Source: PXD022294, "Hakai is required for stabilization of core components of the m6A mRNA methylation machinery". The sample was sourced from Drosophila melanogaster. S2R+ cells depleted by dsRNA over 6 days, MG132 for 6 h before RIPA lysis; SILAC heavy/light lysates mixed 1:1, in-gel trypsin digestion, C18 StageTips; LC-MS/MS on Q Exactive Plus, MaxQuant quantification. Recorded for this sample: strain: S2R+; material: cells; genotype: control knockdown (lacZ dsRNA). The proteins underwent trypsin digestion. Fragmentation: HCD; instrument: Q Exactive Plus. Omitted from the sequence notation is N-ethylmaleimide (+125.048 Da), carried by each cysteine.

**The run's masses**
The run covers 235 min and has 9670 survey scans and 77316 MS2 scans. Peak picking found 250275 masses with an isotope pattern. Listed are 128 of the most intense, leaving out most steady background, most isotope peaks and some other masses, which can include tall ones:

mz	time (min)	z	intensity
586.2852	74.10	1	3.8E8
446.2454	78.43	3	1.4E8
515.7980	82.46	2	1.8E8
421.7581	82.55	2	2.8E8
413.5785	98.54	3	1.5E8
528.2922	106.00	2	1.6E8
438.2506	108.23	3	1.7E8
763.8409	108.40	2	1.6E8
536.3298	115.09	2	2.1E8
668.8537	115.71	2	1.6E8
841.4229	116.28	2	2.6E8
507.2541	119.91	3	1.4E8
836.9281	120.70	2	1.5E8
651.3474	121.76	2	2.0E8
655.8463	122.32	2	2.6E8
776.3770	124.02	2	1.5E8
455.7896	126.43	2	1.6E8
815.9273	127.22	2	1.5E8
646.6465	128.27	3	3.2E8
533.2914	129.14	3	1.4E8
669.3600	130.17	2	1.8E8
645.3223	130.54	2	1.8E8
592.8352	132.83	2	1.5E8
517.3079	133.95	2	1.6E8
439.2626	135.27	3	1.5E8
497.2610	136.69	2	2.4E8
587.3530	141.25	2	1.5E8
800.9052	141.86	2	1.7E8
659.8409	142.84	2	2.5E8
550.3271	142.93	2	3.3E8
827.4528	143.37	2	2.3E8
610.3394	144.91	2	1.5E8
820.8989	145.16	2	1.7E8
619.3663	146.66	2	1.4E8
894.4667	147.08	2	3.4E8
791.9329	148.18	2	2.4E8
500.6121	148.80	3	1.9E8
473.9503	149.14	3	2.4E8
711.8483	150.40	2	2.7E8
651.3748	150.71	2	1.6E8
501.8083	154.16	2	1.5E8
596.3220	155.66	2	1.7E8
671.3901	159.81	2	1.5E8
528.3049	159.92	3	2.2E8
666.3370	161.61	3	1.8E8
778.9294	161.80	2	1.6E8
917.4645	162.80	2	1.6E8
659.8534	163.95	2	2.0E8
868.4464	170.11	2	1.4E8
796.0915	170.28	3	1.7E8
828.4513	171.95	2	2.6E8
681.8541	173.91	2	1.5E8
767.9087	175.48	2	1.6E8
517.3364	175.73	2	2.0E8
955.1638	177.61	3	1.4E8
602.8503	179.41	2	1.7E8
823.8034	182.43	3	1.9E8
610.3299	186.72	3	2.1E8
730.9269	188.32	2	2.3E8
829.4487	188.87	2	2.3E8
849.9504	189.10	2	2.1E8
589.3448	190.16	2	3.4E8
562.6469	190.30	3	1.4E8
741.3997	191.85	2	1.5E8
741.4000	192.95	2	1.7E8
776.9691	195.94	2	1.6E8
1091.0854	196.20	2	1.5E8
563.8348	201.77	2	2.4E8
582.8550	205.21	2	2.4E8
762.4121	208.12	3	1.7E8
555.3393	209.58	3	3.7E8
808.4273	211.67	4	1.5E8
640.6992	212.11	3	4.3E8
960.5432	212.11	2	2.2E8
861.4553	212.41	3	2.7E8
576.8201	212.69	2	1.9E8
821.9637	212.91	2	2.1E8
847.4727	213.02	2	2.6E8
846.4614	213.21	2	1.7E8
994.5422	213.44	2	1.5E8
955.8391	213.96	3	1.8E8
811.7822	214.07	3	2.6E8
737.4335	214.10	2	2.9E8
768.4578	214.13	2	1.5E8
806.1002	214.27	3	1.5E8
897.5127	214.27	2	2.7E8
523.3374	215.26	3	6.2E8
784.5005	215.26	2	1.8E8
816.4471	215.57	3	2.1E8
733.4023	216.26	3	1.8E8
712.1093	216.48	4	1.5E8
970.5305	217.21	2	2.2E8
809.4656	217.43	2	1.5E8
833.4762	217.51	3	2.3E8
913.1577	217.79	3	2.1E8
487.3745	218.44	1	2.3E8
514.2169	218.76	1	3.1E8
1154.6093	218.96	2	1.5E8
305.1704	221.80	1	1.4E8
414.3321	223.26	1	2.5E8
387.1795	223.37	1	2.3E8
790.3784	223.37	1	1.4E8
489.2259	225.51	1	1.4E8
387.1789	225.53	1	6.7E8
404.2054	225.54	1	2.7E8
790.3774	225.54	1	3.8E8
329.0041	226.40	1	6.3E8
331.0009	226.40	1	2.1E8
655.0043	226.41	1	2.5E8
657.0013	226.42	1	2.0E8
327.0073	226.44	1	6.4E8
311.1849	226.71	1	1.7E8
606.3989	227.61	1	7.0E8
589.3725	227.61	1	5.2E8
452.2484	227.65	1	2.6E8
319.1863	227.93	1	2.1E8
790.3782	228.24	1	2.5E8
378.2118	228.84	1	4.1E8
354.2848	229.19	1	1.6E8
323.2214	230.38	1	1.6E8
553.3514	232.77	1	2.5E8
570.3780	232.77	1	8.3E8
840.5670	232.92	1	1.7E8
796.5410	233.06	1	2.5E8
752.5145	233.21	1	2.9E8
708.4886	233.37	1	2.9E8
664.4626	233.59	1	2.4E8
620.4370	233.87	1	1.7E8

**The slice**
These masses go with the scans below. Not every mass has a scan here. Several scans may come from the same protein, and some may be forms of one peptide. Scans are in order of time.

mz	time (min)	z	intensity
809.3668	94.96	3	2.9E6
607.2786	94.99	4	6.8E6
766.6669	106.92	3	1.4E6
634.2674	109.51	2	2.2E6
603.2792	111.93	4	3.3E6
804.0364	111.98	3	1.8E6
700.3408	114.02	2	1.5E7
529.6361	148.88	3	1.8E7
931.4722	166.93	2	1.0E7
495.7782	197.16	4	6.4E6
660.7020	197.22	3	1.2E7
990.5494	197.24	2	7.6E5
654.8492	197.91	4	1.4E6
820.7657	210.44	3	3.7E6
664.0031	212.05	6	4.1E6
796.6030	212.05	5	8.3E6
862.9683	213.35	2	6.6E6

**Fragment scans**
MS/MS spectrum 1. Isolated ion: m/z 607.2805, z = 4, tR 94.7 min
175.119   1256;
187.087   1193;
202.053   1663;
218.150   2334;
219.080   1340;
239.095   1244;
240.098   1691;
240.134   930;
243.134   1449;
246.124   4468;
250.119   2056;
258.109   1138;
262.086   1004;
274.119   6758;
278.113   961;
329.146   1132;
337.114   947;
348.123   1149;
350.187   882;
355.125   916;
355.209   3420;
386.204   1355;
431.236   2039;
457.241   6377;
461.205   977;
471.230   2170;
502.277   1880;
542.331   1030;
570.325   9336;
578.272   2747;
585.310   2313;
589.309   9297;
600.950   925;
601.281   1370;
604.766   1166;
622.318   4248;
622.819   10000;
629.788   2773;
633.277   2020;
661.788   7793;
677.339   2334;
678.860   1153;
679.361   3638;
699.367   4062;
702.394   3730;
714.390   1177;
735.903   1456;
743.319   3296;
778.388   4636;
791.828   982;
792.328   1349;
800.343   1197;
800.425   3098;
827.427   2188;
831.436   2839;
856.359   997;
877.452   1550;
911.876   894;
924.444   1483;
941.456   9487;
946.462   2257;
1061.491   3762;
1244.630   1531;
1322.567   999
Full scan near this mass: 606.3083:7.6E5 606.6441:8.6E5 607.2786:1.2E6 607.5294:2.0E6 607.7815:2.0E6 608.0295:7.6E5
Proposed peptide: KQEAIEQNYGGM[Oxidation]DDEISFHAK (near certain, 99%)
From: Ubiquitin carboxyl-terminal hydrolase 7 (Usp7, Q9VYQ8)
Labelled peaks:
- y2, 218.150
- int(QE-H2O), 240.098
- b2-NH3, 240.134
- int(IE), 243.134
- int(NY-CO), 250.119
- int(QE), 258.109
- int(GGM[Oxidation]), 262.086
- int(NY), 278.113
- int(QEA), 329.146
- b6²⁺, 350.187
- y3, 355.209
- b3, 386.204
- b4, 457.241
- y4, 502.277
- a5, 542.331
- b5, 570.325
- y5, 589.309
- b11-NH3²⁺, 601.281
- y10²⁺, 604.766
- y12-CH4SO²⁺, 629.788
- y11²⁺, 633.277
- y12²⁺, 661.788
- b6, 699.367
- y6, 702.394
- y13²⁺, 743.319
- y14-NH3²⁺, 791.828
- y14-NH3²⁺ isotope, 792.328
- y14²⁺, 800.343
- b7, 827.427
- y7, 831.436
- b8-NH3, 924.444
- y8, 946.462
- y9, 1061.491
- y12, 1322.567

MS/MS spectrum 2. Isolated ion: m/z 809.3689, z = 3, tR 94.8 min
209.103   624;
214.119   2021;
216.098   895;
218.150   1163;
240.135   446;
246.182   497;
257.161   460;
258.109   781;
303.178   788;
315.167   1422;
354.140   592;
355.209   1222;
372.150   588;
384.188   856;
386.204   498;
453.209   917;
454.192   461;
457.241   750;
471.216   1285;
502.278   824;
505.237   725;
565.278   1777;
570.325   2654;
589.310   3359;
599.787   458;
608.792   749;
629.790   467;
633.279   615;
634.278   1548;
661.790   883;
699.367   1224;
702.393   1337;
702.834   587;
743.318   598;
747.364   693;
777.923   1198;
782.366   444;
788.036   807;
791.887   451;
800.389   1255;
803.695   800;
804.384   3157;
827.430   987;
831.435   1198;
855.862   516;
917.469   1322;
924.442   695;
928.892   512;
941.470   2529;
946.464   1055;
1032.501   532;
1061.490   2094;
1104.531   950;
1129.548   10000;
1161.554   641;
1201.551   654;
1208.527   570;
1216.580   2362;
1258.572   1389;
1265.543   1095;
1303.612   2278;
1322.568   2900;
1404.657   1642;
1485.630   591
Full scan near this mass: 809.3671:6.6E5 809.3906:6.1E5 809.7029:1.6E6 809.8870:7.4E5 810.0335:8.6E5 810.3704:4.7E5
The same neutral mass as scan 1, in a different charge state and at about the same time. Recurring here: that scan's y6, y7, y8, y9, y11²⁺, y12, y12²⁺ and y13²⁺.
Proposed peptide: KQEAIEQNYGGM[Oxidation]DDEISFHAK (near certain, 99%)
From: Ubiquitin carboxyl-terminal hydrolase 7 (Usp7, Q9VYQ8)
Labelled peaks:
- int(HA), 209.103
- y2, 218.150
- b2-NH3, 240.135
- b2, 257.161
- int(QE), 258.109
- int(EQN-H2O), 354.140
- y3, 355.209
- int(EQN), 372.150
- b3, 386.204
- b4, 457.241
- y4, 502.278
- b5, 570.325
- y5, 589.310
- y12-CH4SO²⁺, 629.790
- y11²⁺, 633.279
- y12²⁺, 661.790
- b6, 699.367
- y6, 702.393
- y13²⁺, 743.318
- prec-CH4SO³⁺, 788.036
- prec-NH3³⁺, 803.695
- b7, 827.430
- y7, 831.435
- y15-NH3²⁺, 855.862
- b8-NH3, 924.442
- y16²⁺, 928.892
- b8, 941.470
- y8, 946.464
- y9, 1061.490
- b9, 1104.531
- b10, 1161.554
- b11-NH3, 1201.551
- y10, 1208.527
- y12-CH4SO, 1258.572
- y11, 1265.543
- y12, 1322.568
- y13, 1485.630

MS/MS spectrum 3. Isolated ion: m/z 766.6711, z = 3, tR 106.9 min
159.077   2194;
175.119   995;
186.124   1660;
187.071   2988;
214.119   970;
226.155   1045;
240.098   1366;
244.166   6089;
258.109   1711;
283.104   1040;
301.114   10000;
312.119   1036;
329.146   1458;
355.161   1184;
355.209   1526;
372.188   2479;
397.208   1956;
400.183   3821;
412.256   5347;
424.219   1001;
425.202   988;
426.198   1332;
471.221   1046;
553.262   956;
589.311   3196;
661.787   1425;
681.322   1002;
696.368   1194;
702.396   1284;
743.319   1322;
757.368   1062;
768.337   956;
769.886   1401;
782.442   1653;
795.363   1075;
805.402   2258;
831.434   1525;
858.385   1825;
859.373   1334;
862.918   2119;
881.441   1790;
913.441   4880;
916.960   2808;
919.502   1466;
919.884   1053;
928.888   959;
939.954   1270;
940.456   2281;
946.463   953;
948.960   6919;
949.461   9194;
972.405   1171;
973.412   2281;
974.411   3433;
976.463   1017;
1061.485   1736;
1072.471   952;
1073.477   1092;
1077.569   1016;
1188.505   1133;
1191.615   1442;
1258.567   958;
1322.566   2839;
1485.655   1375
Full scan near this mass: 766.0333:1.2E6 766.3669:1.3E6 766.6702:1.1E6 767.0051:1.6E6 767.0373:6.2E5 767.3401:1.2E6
Against scan 2, the neutral mass is about 128.09 Da lighter. Recurring here: scan 2's y6, y7, y8, y9, y12, y12²⁺, y13²⁺ and y16²⁺. Shifted by that mass: scan 2's b3 to 258.109 (b2 here), b4 to 329.146 (b3 here).
Proposed peptide: QEAIEQNYGGM[Oxidation]DDEISFHAK (near certain, 99%)
From: Ubiquitin carboxyl-terminal hydrolase 7 (Usp7, Q9VYQ8)
Labelled peaks:
- b2-H2O, 240.098
- b2, 258.109
- b3-NH3, 312.119
- b3, 329.146
- y3, 355.209
- b4-H2O, 424.219
- b4-NH3, 425.202
- b5-H2O, 553.262
- y5, 589.311
- y12²⁺, 661.787
- b6-H2O, 681.322
- y6, 702.396
- y13²⁺, 743.319
- b7-H2O, 795.363
- y7, 831.434
- y16-H2O²⁺, 919.884
- y16²⁺, 928.888
- y8, 946.463
- y9, 1061.485
- b10-H2O, 1072.471
- b10-H2O isotope, 1073.477
- y12-CH4SO, 1258.567
- y12, 1322.566
Further peaks fit a co-eluting peptide: DANVATDAM[Oxidation]SLNSAHGALEPAPK [z=3] - b2 187.071, y2 244.166, b3 301.114, b4 400.183, y4 412.256, b5 471.221, y8 782.442, y9 919.502, y11 1077.569, y12 1191.615

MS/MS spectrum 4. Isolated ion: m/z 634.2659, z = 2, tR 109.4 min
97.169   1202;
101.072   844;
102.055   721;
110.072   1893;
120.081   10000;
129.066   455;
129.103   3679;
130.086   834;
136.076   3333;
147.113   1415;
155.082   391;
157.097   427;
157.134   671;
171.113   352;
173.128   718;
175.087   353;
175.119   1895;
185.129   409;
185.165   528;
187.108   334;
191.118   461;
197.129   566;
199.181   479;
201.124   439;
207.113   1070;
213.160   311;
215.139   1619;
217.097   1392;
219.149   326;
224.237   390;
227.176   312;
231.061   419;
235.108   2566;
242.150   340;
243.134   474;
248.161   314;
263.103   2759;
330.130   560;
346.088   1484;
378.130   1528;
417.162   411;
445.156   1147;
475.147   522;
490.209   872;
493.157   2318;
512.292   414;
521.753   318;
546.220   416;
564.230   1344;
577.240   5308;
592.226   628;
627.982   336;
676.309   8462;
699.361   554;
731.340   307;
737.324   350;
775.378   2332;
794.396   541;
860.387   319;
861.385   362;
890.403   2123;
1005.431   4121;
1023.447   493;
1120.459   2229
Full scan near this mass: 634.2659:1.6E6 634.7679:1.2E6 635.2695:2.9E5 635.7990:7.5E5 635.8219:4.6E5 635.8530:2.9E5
Proposed peptide: FDDDVVSSCR (near certain, 99%)
From: Ubiquitin carboxyl-terminal hydrolase 7 (Usp7, Q9VYQ8)
Labelled peaks:
- immonium F, 120.081
- y1, 175.119
- int(VS), 187.108
- int(DD), 231.061
- a2, 235.108
- b2, 263.103
- int(DDV), 330.130
- int(DDD), 346.088
- b3, 378.130
- int(DDDV), 445.156
- b4-H2O, 475.147
- y3, 490.209
- b4, 493.157
- a5, 564.230
- y4, 577.240
- b5, 592.226
- y5, 676.309
- y6, 775.378
- y7, 890.403
- y8, 1005.431
- y9, 1120.459

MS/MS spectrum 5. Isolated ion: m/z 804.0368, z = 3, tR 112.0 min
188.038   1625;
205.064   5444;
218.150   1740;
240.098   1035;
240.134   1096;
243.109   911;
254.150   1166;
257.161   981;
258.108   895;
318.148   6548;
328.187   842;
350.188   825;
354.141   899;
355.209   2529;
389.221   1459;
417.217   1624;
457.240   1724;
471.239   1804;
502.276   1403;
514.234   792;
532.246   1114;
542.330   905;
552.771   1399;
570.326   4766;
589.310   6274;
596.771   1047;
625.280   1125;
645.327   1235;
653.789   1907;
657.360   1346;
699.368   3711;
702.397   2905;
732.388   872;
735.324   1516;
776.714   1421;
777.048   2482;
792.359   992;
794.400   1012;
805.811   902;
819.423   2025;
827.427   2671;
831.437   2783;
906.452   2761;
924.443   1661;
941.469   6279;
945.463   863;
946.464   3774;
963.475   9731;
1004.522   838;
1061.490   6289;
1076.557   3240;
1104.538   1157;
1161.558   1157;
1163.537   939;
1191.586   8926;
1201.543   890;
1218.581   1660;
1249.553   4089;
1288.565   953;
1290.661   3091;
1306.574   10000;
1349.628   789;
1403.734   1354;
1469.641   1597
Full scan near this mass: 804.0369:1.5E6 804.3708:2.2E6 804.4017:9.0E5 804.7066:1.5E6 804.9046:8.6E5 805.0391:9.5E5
Compared with scan 2, this peptide measures about 16.00 Da lighter. Recurring here: scan 2's y2, y3, y4, y5, y6, y7, y8 and y9. Moved by the same mass, divided by the ion's charge: scan 2's y11 to 1249.553, y11²⁺ to 625.280, y12 to 1306.574, y12²⁺ to 653.789, y13 to 1469.641.
Proposed peptide: KQEAIEQNYGGMDDEISFHAK (near certain, 99%)
From: Ubiquitin carboxyl-terminal hydrolase 7 (Usp7, Q9VYQ8)
Labelled peaks:
- y2, 218.150
- int(QE-H2O), 240.098
- b2-NH3, 240.134
- int(QN), 243.109
- b2, 257.161
- int(QE), 258.108
- b6²⁺, 350.188
- y3, 355.209
- b4, 457.240
- b8²⁺, 471.239
- y4, 502.276
- a5, 542.330
- b9²⁺, 552.771
- b5, 570.326
- y5, 589.310
- y10²⁺, 596.771
- y11²⁺, 625.280
- y12²⁺, 653.789
- b6, 699.368
- y6, 702.397
- y13²⁺, 735.324
- b7, 827.427
- y7, 831.437
- b8-NH3, 924.443
- b8, 941.469
- y8, 946.464
- y9, 1061.490
- b9, 1104.538
- b10, 1161.558
- b11-NH3, 1201.543
- b11, 1218.581
- y11, 1249.553
- y12-H2O, 1288.565
- y12, 1306.574
- b12, 1349.628
- y13, 1469.641
Further peaks fit a co-eluting peptide: GM[Oxidation]LVDLGSSTNEIQK [z=2] - b2 205.064, b3 318.148, b4 417.217, b5 532.246, b6 645.327, y6 732.388, y7 819.423, y8 906.452, y9 963.475, y10 1076.557, y11 1191.586, y12 1290.661, y13 1403.734

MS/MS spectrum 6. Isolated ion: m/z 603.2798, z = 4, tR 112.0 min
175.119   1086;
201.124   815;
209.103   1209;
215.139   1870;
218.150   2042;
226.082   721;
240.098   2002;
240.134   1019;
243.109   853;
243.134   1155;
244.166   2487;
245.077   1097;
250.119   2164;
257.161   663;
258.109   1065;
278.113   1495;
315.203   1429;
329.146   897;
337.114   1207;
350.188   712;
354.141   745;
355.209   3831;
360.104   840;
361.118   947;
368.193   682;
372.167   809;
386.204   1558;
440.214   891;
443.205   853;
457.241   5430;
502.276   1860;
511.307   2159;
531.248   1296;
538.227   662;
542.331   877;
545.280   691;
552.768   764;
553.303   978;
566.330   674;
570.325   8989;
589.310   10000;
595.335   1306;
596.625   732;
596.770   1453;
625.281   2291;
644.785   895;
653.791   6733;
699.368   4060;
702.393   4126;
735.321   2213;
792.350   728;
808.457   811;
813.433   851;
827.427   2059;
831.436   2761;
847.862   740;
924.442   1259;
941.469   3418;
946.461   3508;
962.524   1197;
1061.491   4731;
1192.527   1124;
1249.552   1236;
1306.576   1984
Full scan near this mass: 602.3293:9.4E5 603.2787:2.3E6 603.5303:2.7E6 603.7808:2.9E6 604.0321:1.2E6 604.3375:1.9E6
The same neutral mass as scan 5, in a different charge state and at about the same time. Recurring here: scan 5's y8, y9, y10²⁺, y11, y11²⁺, y12, y12²⁺ and y13²⁺.
Proposed peptide: KQEAIEQNYGGMDDEISFHAK (near certain, 99%)
From: Ubiquitin carboxyl-terminal hydrolase 7 (Usp7, Q9VYQ8)
Labelled peaks:
- y2-NH3, 201.124
- int(HA), 209.103
- int(IE-CO), 215.139
- y2, 218.150
- int(QE-H2O), 240.098
- b2-NH3, 240.134
- int(QN), 243.109
- int(IE), 243.134
- int(DE), 245.077
- int(NY-CO), 250.119
- b2, 257.161
- int(QE), 258.109
- int(NY), 278.113
- int(QEA), 329.146
- b6²⁺, 350.188
- y3, 355.209
- int(DDE), 360.104
- int(GGMD), 361.118
- b3-H2O, 368.193
- int(SFH), 372.167
- b3, 386.204
- b4-NH3, 440.214
- int(SFHA), 443.205
- b4, 457.241
- y4, 502.276
- y9²⁺, 531.248
- a5, 542.331
- b9²⁺, 552.768
- b5-NH3, 553.303
- b5, 570.325
- y5, 589.310
- y10²⁺, 596.770
- y11²⁺, 625.281
- y12-H2O²⁺, 644.785
- y12²⁺, 653.791
- b6, 699.368
- y6, 702.393
- y13²⁺, 735.321
- y14²⁺, 792.350
- y7-H2O, 813.433
- b7, 827.427
- y7, 831.436
- y15-NH3²⁺, 847.862
- b8-NH3, 924.442
- b8, 941.469
- y8, 946.461
- y9, 1061.491
- y10, 1192.527
- y11, 1249.552
- y12, 1306.576

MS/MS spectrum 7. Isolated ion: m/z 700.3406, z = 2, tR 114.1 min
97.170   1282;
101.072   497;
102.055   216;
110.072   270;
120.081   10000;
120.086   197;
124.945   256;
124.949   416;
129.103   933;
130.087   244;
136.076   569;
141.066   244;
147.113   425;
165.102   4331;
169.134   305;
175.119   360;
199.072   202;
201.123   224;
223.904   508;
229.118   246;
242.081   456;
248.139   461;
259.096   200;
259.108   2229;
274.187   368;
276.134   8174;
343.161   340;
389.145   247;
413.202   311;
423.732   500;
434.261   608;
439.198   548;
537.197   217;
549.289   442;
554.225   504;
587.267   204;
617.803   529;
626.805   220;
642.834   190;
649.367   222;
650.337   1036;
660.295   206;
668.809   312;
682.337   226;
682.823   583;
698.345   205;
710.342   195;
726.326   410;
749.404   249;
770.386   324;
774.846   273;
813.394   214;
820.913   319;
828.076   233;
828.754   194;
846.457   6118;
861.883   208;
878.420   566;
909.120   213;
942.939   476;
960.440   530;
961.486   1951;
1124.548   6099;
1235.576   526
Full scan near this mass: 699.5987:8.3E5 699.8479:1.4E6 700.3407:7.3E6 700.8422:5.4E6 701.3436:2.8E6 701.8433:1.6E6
Proposed peptide: FQYDPVTDSSIK (near certain, 99%)
From: Ubiquitin carboxyl-terminal hydrolase 7 (Usp7, Q9VYQ8)
Labelled peaks:
- immonium Q, 101.072
- immonium F, 120.081
- y1-H2O, 129.103
- y1-NH3, 130.087
- immonium Y, 136.076
- y1, 147.113
- int(VT), 201.123
- a2, 248.139
- b2-NH3, 259.108
- b2, 276.134
- int(DPVT), 413.202
- y8²⁺, 423.732
- y4, 434.261
- b3, 439.198
- b4-NH3, 537.197
- y5, 549.289
- b4, 554.225
- int(PVTDSS), 587.267
- y11-H2O²⁺, 617.803
- y11²⁺, 626.805
- y6, 650.337
- y7, 749.404
- y8, 846.457
- y9, 961.486
- y10, 1124.548

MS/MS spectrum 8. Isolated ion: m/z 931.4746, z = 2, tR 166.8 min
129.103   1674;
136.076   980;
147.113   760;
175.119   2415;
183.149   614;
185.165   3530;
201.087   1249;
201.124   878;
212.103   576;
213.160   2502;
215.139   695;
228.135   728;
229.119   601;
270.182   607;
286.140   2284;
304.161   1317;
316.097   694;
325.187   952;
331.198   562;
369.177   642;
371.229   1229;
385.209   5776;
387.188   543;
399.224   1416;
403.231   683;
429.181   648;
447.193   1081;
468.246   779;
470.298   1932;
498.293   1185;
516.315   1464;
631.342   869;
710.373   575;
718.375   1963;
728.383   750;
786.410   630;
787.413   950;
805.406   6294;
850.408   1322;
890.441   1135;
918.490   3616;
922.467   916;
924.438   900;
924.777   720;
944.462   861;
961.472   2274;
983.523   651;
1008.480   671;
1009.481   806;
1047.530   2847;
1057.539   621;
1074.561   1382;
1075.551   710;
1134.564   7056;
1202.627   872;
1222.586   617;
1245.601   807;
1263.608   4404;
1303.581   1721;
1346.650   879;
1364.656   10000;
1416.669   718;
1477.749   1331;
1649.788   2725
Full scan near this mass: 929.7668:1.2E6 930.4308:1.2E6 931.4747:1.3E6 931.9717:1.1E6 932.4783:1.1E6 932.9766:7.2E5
Proposed peptide: VLGDITESEISSDLVER (near certain, 99%)
From: Ubiquitin carboxyl-terminal hydrolase 7 (Usp7, Q9VYQ8)
Labelled peaks:
- y1, 175.119
- a2, 185.165
- int(IS), 201.124
- b2, 213.160
- int(IT), 215.139
- int(DI), 229.119
- b3, 270.182
- int(LGD), 286.140
- y2, 304.161
- b4, 385.209
- int(GDIT), 387.188
- int(LGDI), 399.224
- y3, 403.231
- a5, 470.298
- b5, 498.293
- y4, 516.315
- y5, 631.342
- b7-H2O, 710.373
- y6, 718.375
- b7, 728.383
- y7, 805.406
- y8, 918.490
- prec-H2O²⁺, 922.467
- b9, 944.462
- y9, 1047.530
- b10, 1057.539
- y10, 1134.564
- y11-H2O, 1245.601
- y11, 1263.608
- y12, 1364.656
- y13, 1477.749
- y15, 1649.788

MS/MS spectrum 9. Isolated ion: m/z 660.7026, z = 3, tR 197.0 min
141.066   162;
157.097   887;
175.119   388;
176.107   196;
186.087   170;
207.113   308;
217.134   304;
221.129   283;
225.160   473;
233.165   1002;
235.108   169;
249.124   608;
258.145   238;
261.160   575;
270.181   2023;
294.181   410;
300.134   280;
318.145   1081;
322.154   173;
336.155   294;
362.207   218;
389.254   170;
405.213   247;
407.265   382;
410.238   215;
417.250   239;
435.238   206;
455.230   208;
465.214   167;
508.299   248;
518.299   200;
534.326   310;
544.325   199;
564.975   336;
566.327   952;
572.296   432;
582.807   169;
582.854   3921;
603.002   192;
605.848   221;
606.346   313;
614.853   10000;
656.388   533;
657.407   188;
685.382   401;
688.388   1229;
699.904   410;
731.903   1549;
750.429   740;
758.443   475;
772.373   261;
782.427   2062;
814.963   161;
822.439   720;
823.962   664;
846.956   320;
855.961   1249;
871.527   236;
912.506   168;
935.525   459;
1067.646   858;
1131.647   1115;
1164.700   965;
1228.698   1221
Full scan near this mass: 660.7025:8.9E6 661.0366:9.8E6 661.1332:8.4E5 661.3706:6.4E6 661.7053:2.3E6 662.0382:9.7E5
Proposed peptide: GVIFTSFPPVLHLHLM[Oxidation]R (near certain, 99%)
From: Ubiquitin carboxyl-terminal hydrolase 7 (Usp7, Q9VYQ8)
Labelled peaks:
- b2, 157.097
- y1, 175.119
- int(SF-CO), 207.113
- int(FT-CO), 221.129
- int(IF-CO), 233.165
- int(SF), 235.108
- int(FT), 249.124
- int(IF), 261.160
- b3, 270.181
- int(PPV), 294.181
- int(FTS-H2O), 318.145
- y2, 322.154
- int(FTS), 336.155
- int(IFT), 362.207
- a4, 389.254
- int(PPVL), 407.265
- b4, 417.250
- y3, 435.238
- y4-CH4SO, 508.299
- b5, 518.299
- y9-CH4SO²⁺, 534.326
- int(PPVLH), 544.325
- y9²⁺, 566.327
- y4, 572.296
- y10-CH4SO²⁺, 582.854
- y10²⁺, 614.853
- y11-CH4SO²⁺, 656.388
- int(PPVLHL), 657.407
- y5, 685.382
- y11²⁺, 688.388
- y12-CH4SO²⁺, 699.904
- y12²⁺, 731.903
- y13-CH4SO²⁺, 750.429
- y6-CH4SO, 758.443
- y13²⁺, 782.427
- y6, 822.439
- y14-CH4SO²⁺, 823.962
- y14-H2O²⁺, 846.956
- y14²⁺, 855.961
- y7-CH4SO, 871.527
- y15²⁺, 912.506
- y7, 935.525
- y9-CH4SO, 1067.646
- y9, 1131.647
- y10-CH4SO, 1164.700
- y10, 1228.698

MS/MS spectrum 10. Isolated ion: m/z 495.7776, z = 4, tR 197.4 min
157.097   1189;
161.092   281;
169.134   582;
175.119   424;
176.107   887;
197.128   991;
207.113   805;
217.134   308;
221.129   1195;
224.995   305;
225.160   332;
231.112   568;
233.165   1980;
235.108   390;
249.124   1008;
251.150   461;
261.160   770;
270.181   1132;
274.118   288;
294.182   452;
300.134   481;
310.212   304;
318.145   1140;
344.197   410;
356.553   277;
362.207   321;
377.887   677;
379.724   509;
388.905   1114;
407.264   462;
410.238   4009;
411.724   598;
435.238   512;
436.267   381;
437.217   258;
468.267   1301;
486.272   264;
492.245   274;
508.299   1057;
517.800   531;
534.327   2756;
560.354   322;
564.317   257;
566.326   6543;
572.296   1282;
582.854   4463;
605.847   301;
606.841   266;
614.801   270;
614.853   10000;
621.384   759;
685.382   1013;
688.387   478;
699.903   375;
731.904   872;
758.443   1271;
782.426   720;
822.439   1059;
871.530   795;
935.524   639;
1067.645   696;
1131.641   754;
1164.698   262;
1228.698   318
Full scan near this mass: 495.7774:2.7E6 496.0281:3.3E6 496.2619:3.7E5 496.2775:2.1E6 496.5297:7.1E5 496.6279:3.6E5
Same neutral mass as scan 9, at another charge and at about the same time. The peaks in common include that scan's y7, y9, y9²⁺, y10, y10²⁺, y11²⁺, y12²⁺ and y13²⁺.
Proposed peptide: GVIFTSFPPVLHLHLM[Oxidation]R (near certain, 99%)
From: Ubiquitin carboxyl-terminal hydrolase 7 (Usp7, Q9VYQ8)
Labelled peaks:
- b2, 157.097
- int(PV-CO), 169.134
- y1, 175.119
- int(PV), 197.128
- int(SF-CO), 207.113
- int(FT-CO), 221.129
- int(FT-H2O), 231.112
- int(IF-CO), 233.165
- int(SF), 235.108
- int(FT), 249.124
- int(LH), 251.150
- int(IF), 261.160
- b3, 270.181
- int(PPV), 294.182
- int(PVL), 310.212
- int(IFT-H2O), 344.197
- int(IFT), 362.207
- y9³⁺, 377.887
- y6-CH4SO²⁺, 379.724
- int(PPVL), 407.264
- y10³⁺, 410.238
- y6²⁺, 411.724
- y3, 435.238
- y7-CH4SO²⁺, 436.267
- y7²⁺, 468.267
- y4-CH4SO, 508.299
- y8²⁺, 517.800
- y9-CH4SO²⁺, 534.327
- int(PVLHL), 560.354
- y9²⁺, 566.326
- y4, 572.296
- y10-CH4SO²⁺, 582.854
- y10²⁺, 614.853
- y5-CH4SO, 621.384
- y5, 685.382
- y11²⁺, 688.387
- y12-CH4SO²⁺, 699.903
- y12²⁺, 731.904
- y6-CH4SO, 758.443
- y13²⁺, 782.426
- y6, 822.439
- y7-CH4SO, 871.530
- y7, 935.524
- y9-CH4SO, 1067.645
- y9, 1131.641
- y10-CH4SO, 1164.698
- y10, 1228.698

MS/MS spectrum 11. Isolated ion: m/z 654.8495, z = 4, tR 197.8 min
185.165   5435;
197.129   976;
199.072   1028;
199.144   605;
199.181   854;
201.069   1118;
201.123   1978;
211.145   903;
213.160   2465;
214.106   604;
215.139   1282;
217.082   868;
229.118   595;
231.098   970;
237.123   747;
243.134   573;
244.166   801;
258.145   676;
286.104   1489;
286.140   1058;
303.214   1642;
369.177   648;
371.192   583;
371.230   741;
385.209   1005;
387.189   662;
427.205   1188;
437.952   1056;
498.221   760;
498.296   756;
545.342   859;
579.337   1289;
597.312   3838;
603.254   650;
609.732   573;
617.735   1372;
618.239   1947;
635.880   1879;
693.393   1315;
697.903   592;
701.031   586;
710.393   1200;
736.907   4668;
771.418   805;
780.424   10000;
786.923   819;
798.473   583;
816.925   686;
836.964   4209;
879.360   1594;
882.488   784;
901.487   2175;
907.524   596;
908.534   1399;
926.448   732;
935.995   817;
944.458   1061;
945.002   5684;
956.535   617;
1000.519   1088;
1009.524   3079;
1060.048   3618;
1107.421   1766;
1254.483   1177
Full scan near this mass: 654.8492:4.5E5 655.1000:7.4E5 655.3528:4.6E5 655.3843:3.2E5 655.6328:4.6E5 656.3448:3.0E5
Against scan 8, this peptide measures about 754.43 Da heavier. The peaks in common include scan 8's b2, b4, b5 and b9.
Proposed peptide: VLGDITESEISSDLVERLDLEKR (near certain, 99%)
From: Ubiquitin carboxyl-terminal hydrolase 7 (Usp7, Q9VYQ8)
Labelled peaks:
- a2, 185.165
- int(IT-H2O), 197.129
- int(ES-H2O), 199.072
- int(IS), 201.123
- b2, 213.160
- int(IT), 215.139
- int(ES), 217.082
- int(DI), 229.118
- int(TE), 231.098
- int(EI), 243.134
- int(EK), 258.145
- int(LGD), 286.140
- y2, 303.214
- int(LEK), 371.230
- b4, 385.209
- int(GDIT), 387.189
- b5, 498.296
- y4, 545.342
- y9²⁺, 579.337
- y10²⁺, 635.880
- y11²⁺, 693.393
- y12²⁺, 736.907
- y13-H2O²⁺, 771.418
- y13²⁺, 780.424
- y14²⁺, 836.964
- y15²⁺, 901.487
- b9-H2O, 926.448
- y16-H2O²⁺, 935.995
- b9, 944.458
- y16²⁺, 945.002
- y17-H2O²⁺, 1000.519
- y17²⁺, 1009.524
- y18²⁺, 1060.048

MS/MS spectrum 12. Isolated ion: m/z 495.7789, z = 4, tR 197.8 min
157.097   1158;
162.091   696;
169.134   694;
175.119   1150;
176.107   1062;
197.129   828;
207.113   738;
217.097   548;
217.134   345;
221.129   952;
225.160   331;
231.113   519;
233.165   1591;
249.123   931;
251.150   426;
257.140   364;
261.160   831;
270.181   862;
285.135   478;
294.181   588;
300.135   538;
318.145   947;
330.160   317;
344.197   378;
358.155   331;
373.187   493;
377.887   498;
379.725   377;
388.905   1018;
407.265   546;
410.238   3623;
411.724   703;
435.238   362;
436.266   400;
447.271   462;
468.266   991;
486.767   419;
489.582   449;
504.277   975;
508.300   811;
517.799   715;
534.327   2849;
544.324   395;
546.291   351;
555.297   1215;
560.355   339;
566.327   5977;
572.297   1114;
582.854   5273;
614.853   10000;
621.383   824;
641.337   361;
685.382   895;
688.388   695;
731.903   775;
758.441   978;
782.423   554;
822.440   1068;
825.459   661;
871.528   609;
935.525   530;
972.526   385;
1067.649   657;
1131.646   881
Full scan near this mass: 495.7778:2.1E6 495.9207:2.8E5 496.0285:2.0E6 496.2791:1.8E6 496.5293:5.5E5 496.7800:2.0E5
The same neutral mass as scan 9, in a different charge state. The peaks in common include that scan's y6, y7, y9, y9²⁺, y10²⁺, y11²⁺, y12²⁺ and y13²⁺.
Proposed peptide: GVIFTSFPPVLHLHLM[Oxidation]R (near certain, 99%)
From: Ubiquitin carboxyl-terminal hydrolase 7 (Usp7, Q9VYQ8)
Labelled peaks:
- b2, 157.097
- int(PV-CO), 169.134
- y1, 175.119
- int(PV), 197.129
- int(FT-CO), 221.129
- int(FT-H2O), 231.113
- int(IF-CO), 233.165
- int(FT), 249.123
- int(LH), 251.150
- int(IF), 261.160
- b3, 270.181
- int(PPV), 294.181
- y9³⁺, 377.887
- y6-CH4SO²⁺, 379.725
- int(PPVL), 407.265
- y10³⁺, 410.238
- y6²⁺, 411.724
- y3, 435.238
- y7-CH4SO²⁺, 436.266
- int(PVLH), 447.271
- y7²⁺, 468.266
- y4-CH4SO, 508.300
- y8²⁺, 517.799
- y9-CH4SO²⁺, 534.327
- int(PPVLH), 544.324
- int(PVLHL), 560.355
- y9²⁺, 566.327
- y4, 572.297
- y10-CH4SO²⁺, 582.854
- y10²⁺, 614.853
- y5-CH4SO, 621.383
- y5, 685.382
- y11²⁺, 688.388
- y12²⁺, 731.903
- y6-CH4SO, 758.441
- y13²⁺, 782.423
- y6, 822.440
- y7-CH4SO, 871.528
- y7, 935.525
- y9-CH4SO, 1067.649
- y9, 1131.646

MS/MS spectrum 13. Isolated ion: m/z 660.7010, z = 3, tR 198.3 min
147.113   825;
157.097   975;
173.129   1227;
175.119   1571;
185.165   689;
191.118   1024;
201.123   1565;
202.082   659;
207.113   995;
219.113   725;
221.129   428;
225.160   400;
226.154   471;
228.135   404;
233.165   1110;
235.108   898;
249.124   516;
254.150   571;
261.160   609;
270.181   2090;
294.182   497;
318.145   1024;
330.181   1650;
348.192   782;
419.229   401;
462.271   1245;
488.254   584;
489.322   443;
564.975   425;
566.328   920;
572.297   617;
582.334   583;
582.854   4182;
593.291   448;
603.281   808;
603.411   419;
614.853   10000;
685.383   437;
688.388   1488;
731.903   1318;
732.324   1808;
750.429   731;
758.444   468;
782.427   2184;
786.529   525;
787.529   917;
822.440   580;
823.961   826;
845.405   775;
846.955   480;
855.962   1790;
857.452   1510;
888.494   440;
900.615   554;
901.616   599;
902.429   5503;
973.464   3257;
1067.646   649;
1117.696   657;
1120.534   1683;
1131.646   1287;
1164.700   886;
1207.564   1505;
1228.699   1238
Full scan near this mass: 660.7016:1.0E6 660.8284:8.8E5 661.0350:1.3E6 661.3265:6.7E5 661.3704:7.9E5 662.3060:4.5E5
The same neutral mass as scan 10, at another charge. Recurring here: that scan's y6, y9, y9²⁺, y10, y10²⁺, y11²⁺, y12²⁺ and y13²⁺.
Proposed peptide: GVIFTSFPPVLHLHLM[Oxidation]R (near certain, 99%)
From: Ubiquitin carboxyl-terminal hydrolase 7 (Usp7, Q9VYQ8)
Labelled peaks:
- b2, 157.097
- y1, 175.119
- b3, 270.181
- int(PPV), 294.182
- y9²⁺, 566.328
- y4, 572.297
- y10-CH4SO²⁺, 582.854
- y10²⁺, 614.853
- y5, 685.383
- y11²⁺, 688.388
- y12²⁺, 731.903
- y13-CH4SO²⁺, 750.429
- y6-CH4SO, 758.444
- y13²⁺, 782.427
- y6, 822.440
- y14-CH4SO²⁺, 823.961
- y14-H2O²⁺, 846.955
- y14²⁺, 855.962
- y9-CH4SO, 1067.646
- y9, 1131.646
- y10-CH4SO, 1164.700
- y10, 1228.699

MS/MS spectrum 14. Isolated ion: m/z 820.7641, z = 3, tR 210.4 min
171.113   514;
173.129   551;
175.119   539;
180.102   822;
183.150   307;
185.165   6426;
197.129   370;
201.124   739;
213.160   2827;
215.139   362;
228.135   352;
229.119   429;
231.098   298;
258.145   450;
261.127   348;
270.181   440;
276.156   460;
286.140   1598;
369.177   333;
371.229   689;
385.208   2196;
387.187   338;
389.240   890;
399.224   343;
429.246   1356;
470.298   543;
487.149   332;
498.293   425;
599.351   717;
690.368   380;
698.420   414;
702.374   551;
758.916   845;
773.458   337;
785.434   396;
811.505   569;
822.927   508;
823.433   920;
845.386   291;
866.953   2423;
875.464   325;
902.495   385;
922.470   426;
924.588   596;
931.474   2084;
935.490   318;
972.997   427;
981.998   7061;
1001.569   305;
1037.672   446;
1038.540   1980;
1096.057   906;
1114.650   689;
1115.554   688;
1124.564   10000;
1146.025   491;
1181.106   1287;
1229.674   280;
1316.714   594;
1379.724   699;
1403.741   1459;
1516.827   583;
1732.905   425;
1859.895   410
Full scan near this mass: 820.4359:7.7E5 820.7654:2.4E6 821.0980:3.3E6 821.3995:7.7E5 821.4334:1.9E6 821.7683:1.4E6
Compared with scan 11, this peptide measures about 156.10 Da lighter. The peaks in common include that scan's b2, b4 and b5. Shifted by that mass, divided by the ion's charge: scan 11's y4 to 389.240 (y3 here), y13²⁺ to 702.374 (y12²⁺ here), y14²⁺ to 758.916 (y13²⁺ here), y15²⁺ to 823.433 (y14²⁺ here), y16²⁺ to 866.953 (y15²⁺ here).
Proposed peptide: VLGDITESEISSDLVERLDLEK (near certain, 99%)
From: Ubiquitin carboxyl-terminal hydrolase 7 (Usp7, Q9VYQ8)
Labelled peaks:
- int(LG), 171.113
- int(IS-CO), 173.129
- a2, 185.165
- int(IT-H2O), 197.129
- int(IS), 201.124
- b2, 213.160
- int(IT), 215.139
- int(DI), 229.119
- int(TE), 231.098
- y2-H2O, 258.145
- b3, 270.181
- y2, 276.156
- int(LGD), 286.140
- y3-H2O, 371.229
- b4, 385.208
- int(GDIT), 387.187
- y3, 389.240
- int(LGDI), 399.224
- a5, 470.298
- b5, 498.293
- y12²⁺, 702.374
- y13²⁺, 758.916
- y6, 773.458
- y14²⁺, 823.433
- y15²⁺, 866.953
- y7, 902.495
- b17²⁺, 922.470
- y16²⁺, 931.474
- y17-H2O²⁺, 972.997
- y17²⁺, 981.998
- y8, 1001.569
- y18²⁺, 1038.540
- y19²⁺, 1096.057
- y9, 1114.650
- y20-H2O²⁺, 1115.554
- y20²⁺, 1124.564
- y21²⁺, 1181.106
- y10, 1229.674
- y11, 1316.714
- y12, 1403.741
- y13, 1516.827
- y15, 1732.905

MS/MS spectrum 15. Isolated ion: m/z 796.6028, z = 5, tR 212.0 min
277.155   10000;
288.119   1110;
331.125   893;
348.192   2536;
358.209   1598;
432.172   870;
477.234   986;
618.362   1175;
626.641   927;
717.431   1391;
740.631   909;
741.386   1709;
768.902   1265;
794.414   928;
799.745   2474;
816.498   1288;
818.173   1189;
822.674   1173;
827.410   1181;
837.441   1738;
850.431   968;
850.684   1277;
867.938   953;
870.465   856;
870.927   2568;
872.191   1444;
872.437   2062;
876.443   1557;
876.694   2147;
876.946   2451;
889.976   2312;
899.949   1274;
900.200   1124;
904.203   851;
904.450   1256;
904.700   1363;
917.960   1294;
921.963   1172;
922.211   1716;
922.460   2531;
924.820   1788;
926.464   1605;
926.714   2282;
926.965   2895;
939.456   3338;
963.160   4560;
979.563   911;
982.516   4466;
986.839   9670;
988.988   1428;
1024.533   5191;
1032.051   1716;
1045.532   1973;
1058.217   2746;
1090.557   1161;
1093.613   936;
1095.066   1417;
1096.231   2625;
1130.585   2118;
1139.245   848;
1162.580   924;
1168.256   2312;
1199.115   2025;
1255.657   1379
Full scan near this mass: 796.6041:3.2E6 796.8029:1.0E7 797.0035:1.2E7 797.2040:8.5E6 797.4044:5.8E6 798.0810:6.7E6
Proposed peptide: YLAESENTLADYVLHAVLVHSGDNHGGHYVVFINPK (near certain, 99%)
From: Ubiquitin carboxyl-terminal hydrolase 7 (Usp7, Q9VYQ8)
Labelled peaks:
- b2, 277.155
- int(AES), 288.119
- int(SEN), 331.125
- b3, 348.192
- y3, 358.209
- int(SENT), 432.172
- b4, 477.234
- y5, 618.362
- y17³⁺, 626.641
- y6, 717.431
- y13²⁺, 741.386
- y22³⁺, 799.745
- y7, 816.498
- y15²⁺, 827.410
- y23³⁺, 837.441
- y24³⁺, 870.465
- y16²⁺, 870.927
- y25³⁺, 924.820
- y17²⁺, 939.456
- y26³⁺, 963.160
- y8, 979.563
- y27³⁺, 986.839
- y18²⁺, 988.988
- y28³⁺, 1024.533
- y19²⁺, 1045.532
- y29³⁺, 1058.217
- y20²⁺, 1095.066
- y30³⁺, 1096.231
- y21²⁺, 1130.585
- y31³⁺, 1139.245
- y32³⁺, 1168.256
- y22²⁺, 1199.115
- y23²⁺, 1255.657

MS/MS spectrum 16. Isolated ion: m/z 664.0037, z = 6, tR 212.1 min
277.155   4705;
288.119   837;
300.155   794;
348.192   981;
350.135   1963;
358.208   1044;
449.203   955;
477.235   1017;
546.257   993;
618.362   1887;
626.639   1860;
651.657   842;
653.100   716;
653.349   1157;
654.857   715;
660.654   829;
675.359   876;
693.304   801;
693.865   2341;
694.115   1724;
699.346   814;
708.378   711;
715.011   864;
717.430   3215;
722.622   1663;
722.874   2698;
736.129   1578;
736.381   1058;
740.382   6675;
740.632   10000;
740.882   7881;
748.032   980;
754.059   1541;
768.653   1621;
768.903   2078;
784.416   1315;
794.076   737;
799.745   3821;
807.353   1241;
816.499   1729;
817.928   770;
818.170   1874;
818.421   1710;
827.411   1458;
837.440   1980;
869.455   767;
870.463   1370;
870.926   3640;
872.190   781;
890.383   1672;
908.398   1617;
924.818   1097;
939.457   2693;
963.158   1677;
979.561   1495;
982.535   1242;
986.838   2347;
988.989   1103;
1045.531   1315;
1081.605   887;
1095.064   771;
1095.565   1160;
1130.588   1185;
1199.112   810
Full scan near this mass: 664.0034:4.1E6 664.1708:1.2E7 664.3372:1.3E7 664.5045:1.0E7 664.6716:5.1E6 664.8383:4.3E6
Same neutral mass as scan 15, in a different charge state and at about the same time. Shared peaks include that scan's y21²⁺, y22²⁺, y22³⁺, y23³⁺, y24³⁺, y25³⁺, y26³⁺ and y27³⁺.
Proposed peptide: YLAESENTLADYVLHAVLVHSGDNHGGHYVVFINPK (near certain, 99%)
From: Ubiquitin carboxyl-terminal hydrolase 7 (Usp7, Q9VYQ8)
Labelled peaks:
- b2, 277.155
- int(AES), 288.119
- int(LAD), 300.155
- b3, 348.192
- int(ADY), 350.135
- y3, 358.208
- int(ADYV), 449.203
- b4, 477.235
- b5-H2O, 546.257
- y5, 618.362
- y17³⁺, 626.639
- b6, 693.304
- y6, 717.430
- y21³⁺, 754.059
- y22³⁺, 799.745
- b7, 807.353
- y7, 816.499
- y15²⁺, 827.411
- y23³⁺, 837.440
- y24³⁺, 870.463
- y16²⁺, 870.926
- b8-H2O, 890.383
- b8, 908.398
- y25³⁺, 924.818
- y17²⁺, 939.457
- y26³⁺, 963.158
- y8, 979.561
- y27³⁺, 986.838
- y18²⁺, 988.989
- y19²⁺, 1045.531
- y20²⁺, 1095.064
- y20²⁺ isotope, 1095.565
- y21²⁺, 1130.588
- y22²⁺, 1199.112

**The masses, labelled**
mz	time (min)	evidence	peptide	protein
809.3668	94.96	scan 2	KQEAIEQNYGGM[Oxidation]DDEISFHAK	Usp7
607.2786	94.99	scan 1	KQEAIEQNYGGM[Oxidation]DDEISFHAK	Usp7
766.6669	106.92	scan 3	QEAIEQNYGGM[Oxidation]DDEISFHAK	Usp7
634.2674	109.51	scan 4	FDDDVVSSCR	Usp7
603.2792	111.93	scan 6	KQEAIEQNYGGMDDEISFHAK	Usp7
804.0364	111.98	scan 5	KQEAIEQNYGGMDDEISFHAK	Usp7
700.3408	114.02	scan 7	FQYDPVTDSSIK	Usp7
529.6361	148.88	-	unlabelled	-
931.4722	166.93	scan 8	VLGDITESEISSDLVER	Usp7
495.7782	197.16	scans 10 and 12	GVIFTSFPPVLHLHLM[Oxidation]R	Usp7
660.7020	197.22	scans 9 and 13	GVIFTSFPPVLHLHLM[Oxidation]R	Usp7
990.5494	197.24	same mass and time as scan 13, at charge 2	GVIFTSFPPVLHLHLM[Oxidation]R	Usp7
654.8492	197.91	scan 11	VLGDITESEISSDLVERLDLEKR	Usp7
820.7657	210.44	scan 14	VLGDITESEISSDLVERLDLEK	Usp7
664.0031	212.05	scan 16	YLAESENTLADYVLHAVLVHSGDNHGGHYVVFINPK	Usp7
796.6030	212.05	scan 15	YLAESENTLADYVLHAVLVHSGDNHGGHYVVFINPK	Usp7
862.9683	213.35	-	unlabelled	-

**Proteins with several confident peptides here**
- Scans 1, 2, 3, 4, 5, 6, 7, 8, 9, 10, 11, 12, 13, 14, 15 and 16: 9 peptides of Ubiquitin carboxyl-terminal hydrolase 7 (Usp7, Q9VYQ8). These scans cover residues 419-447, 463-498, 506-536 and 554-576 of its 1129 residues.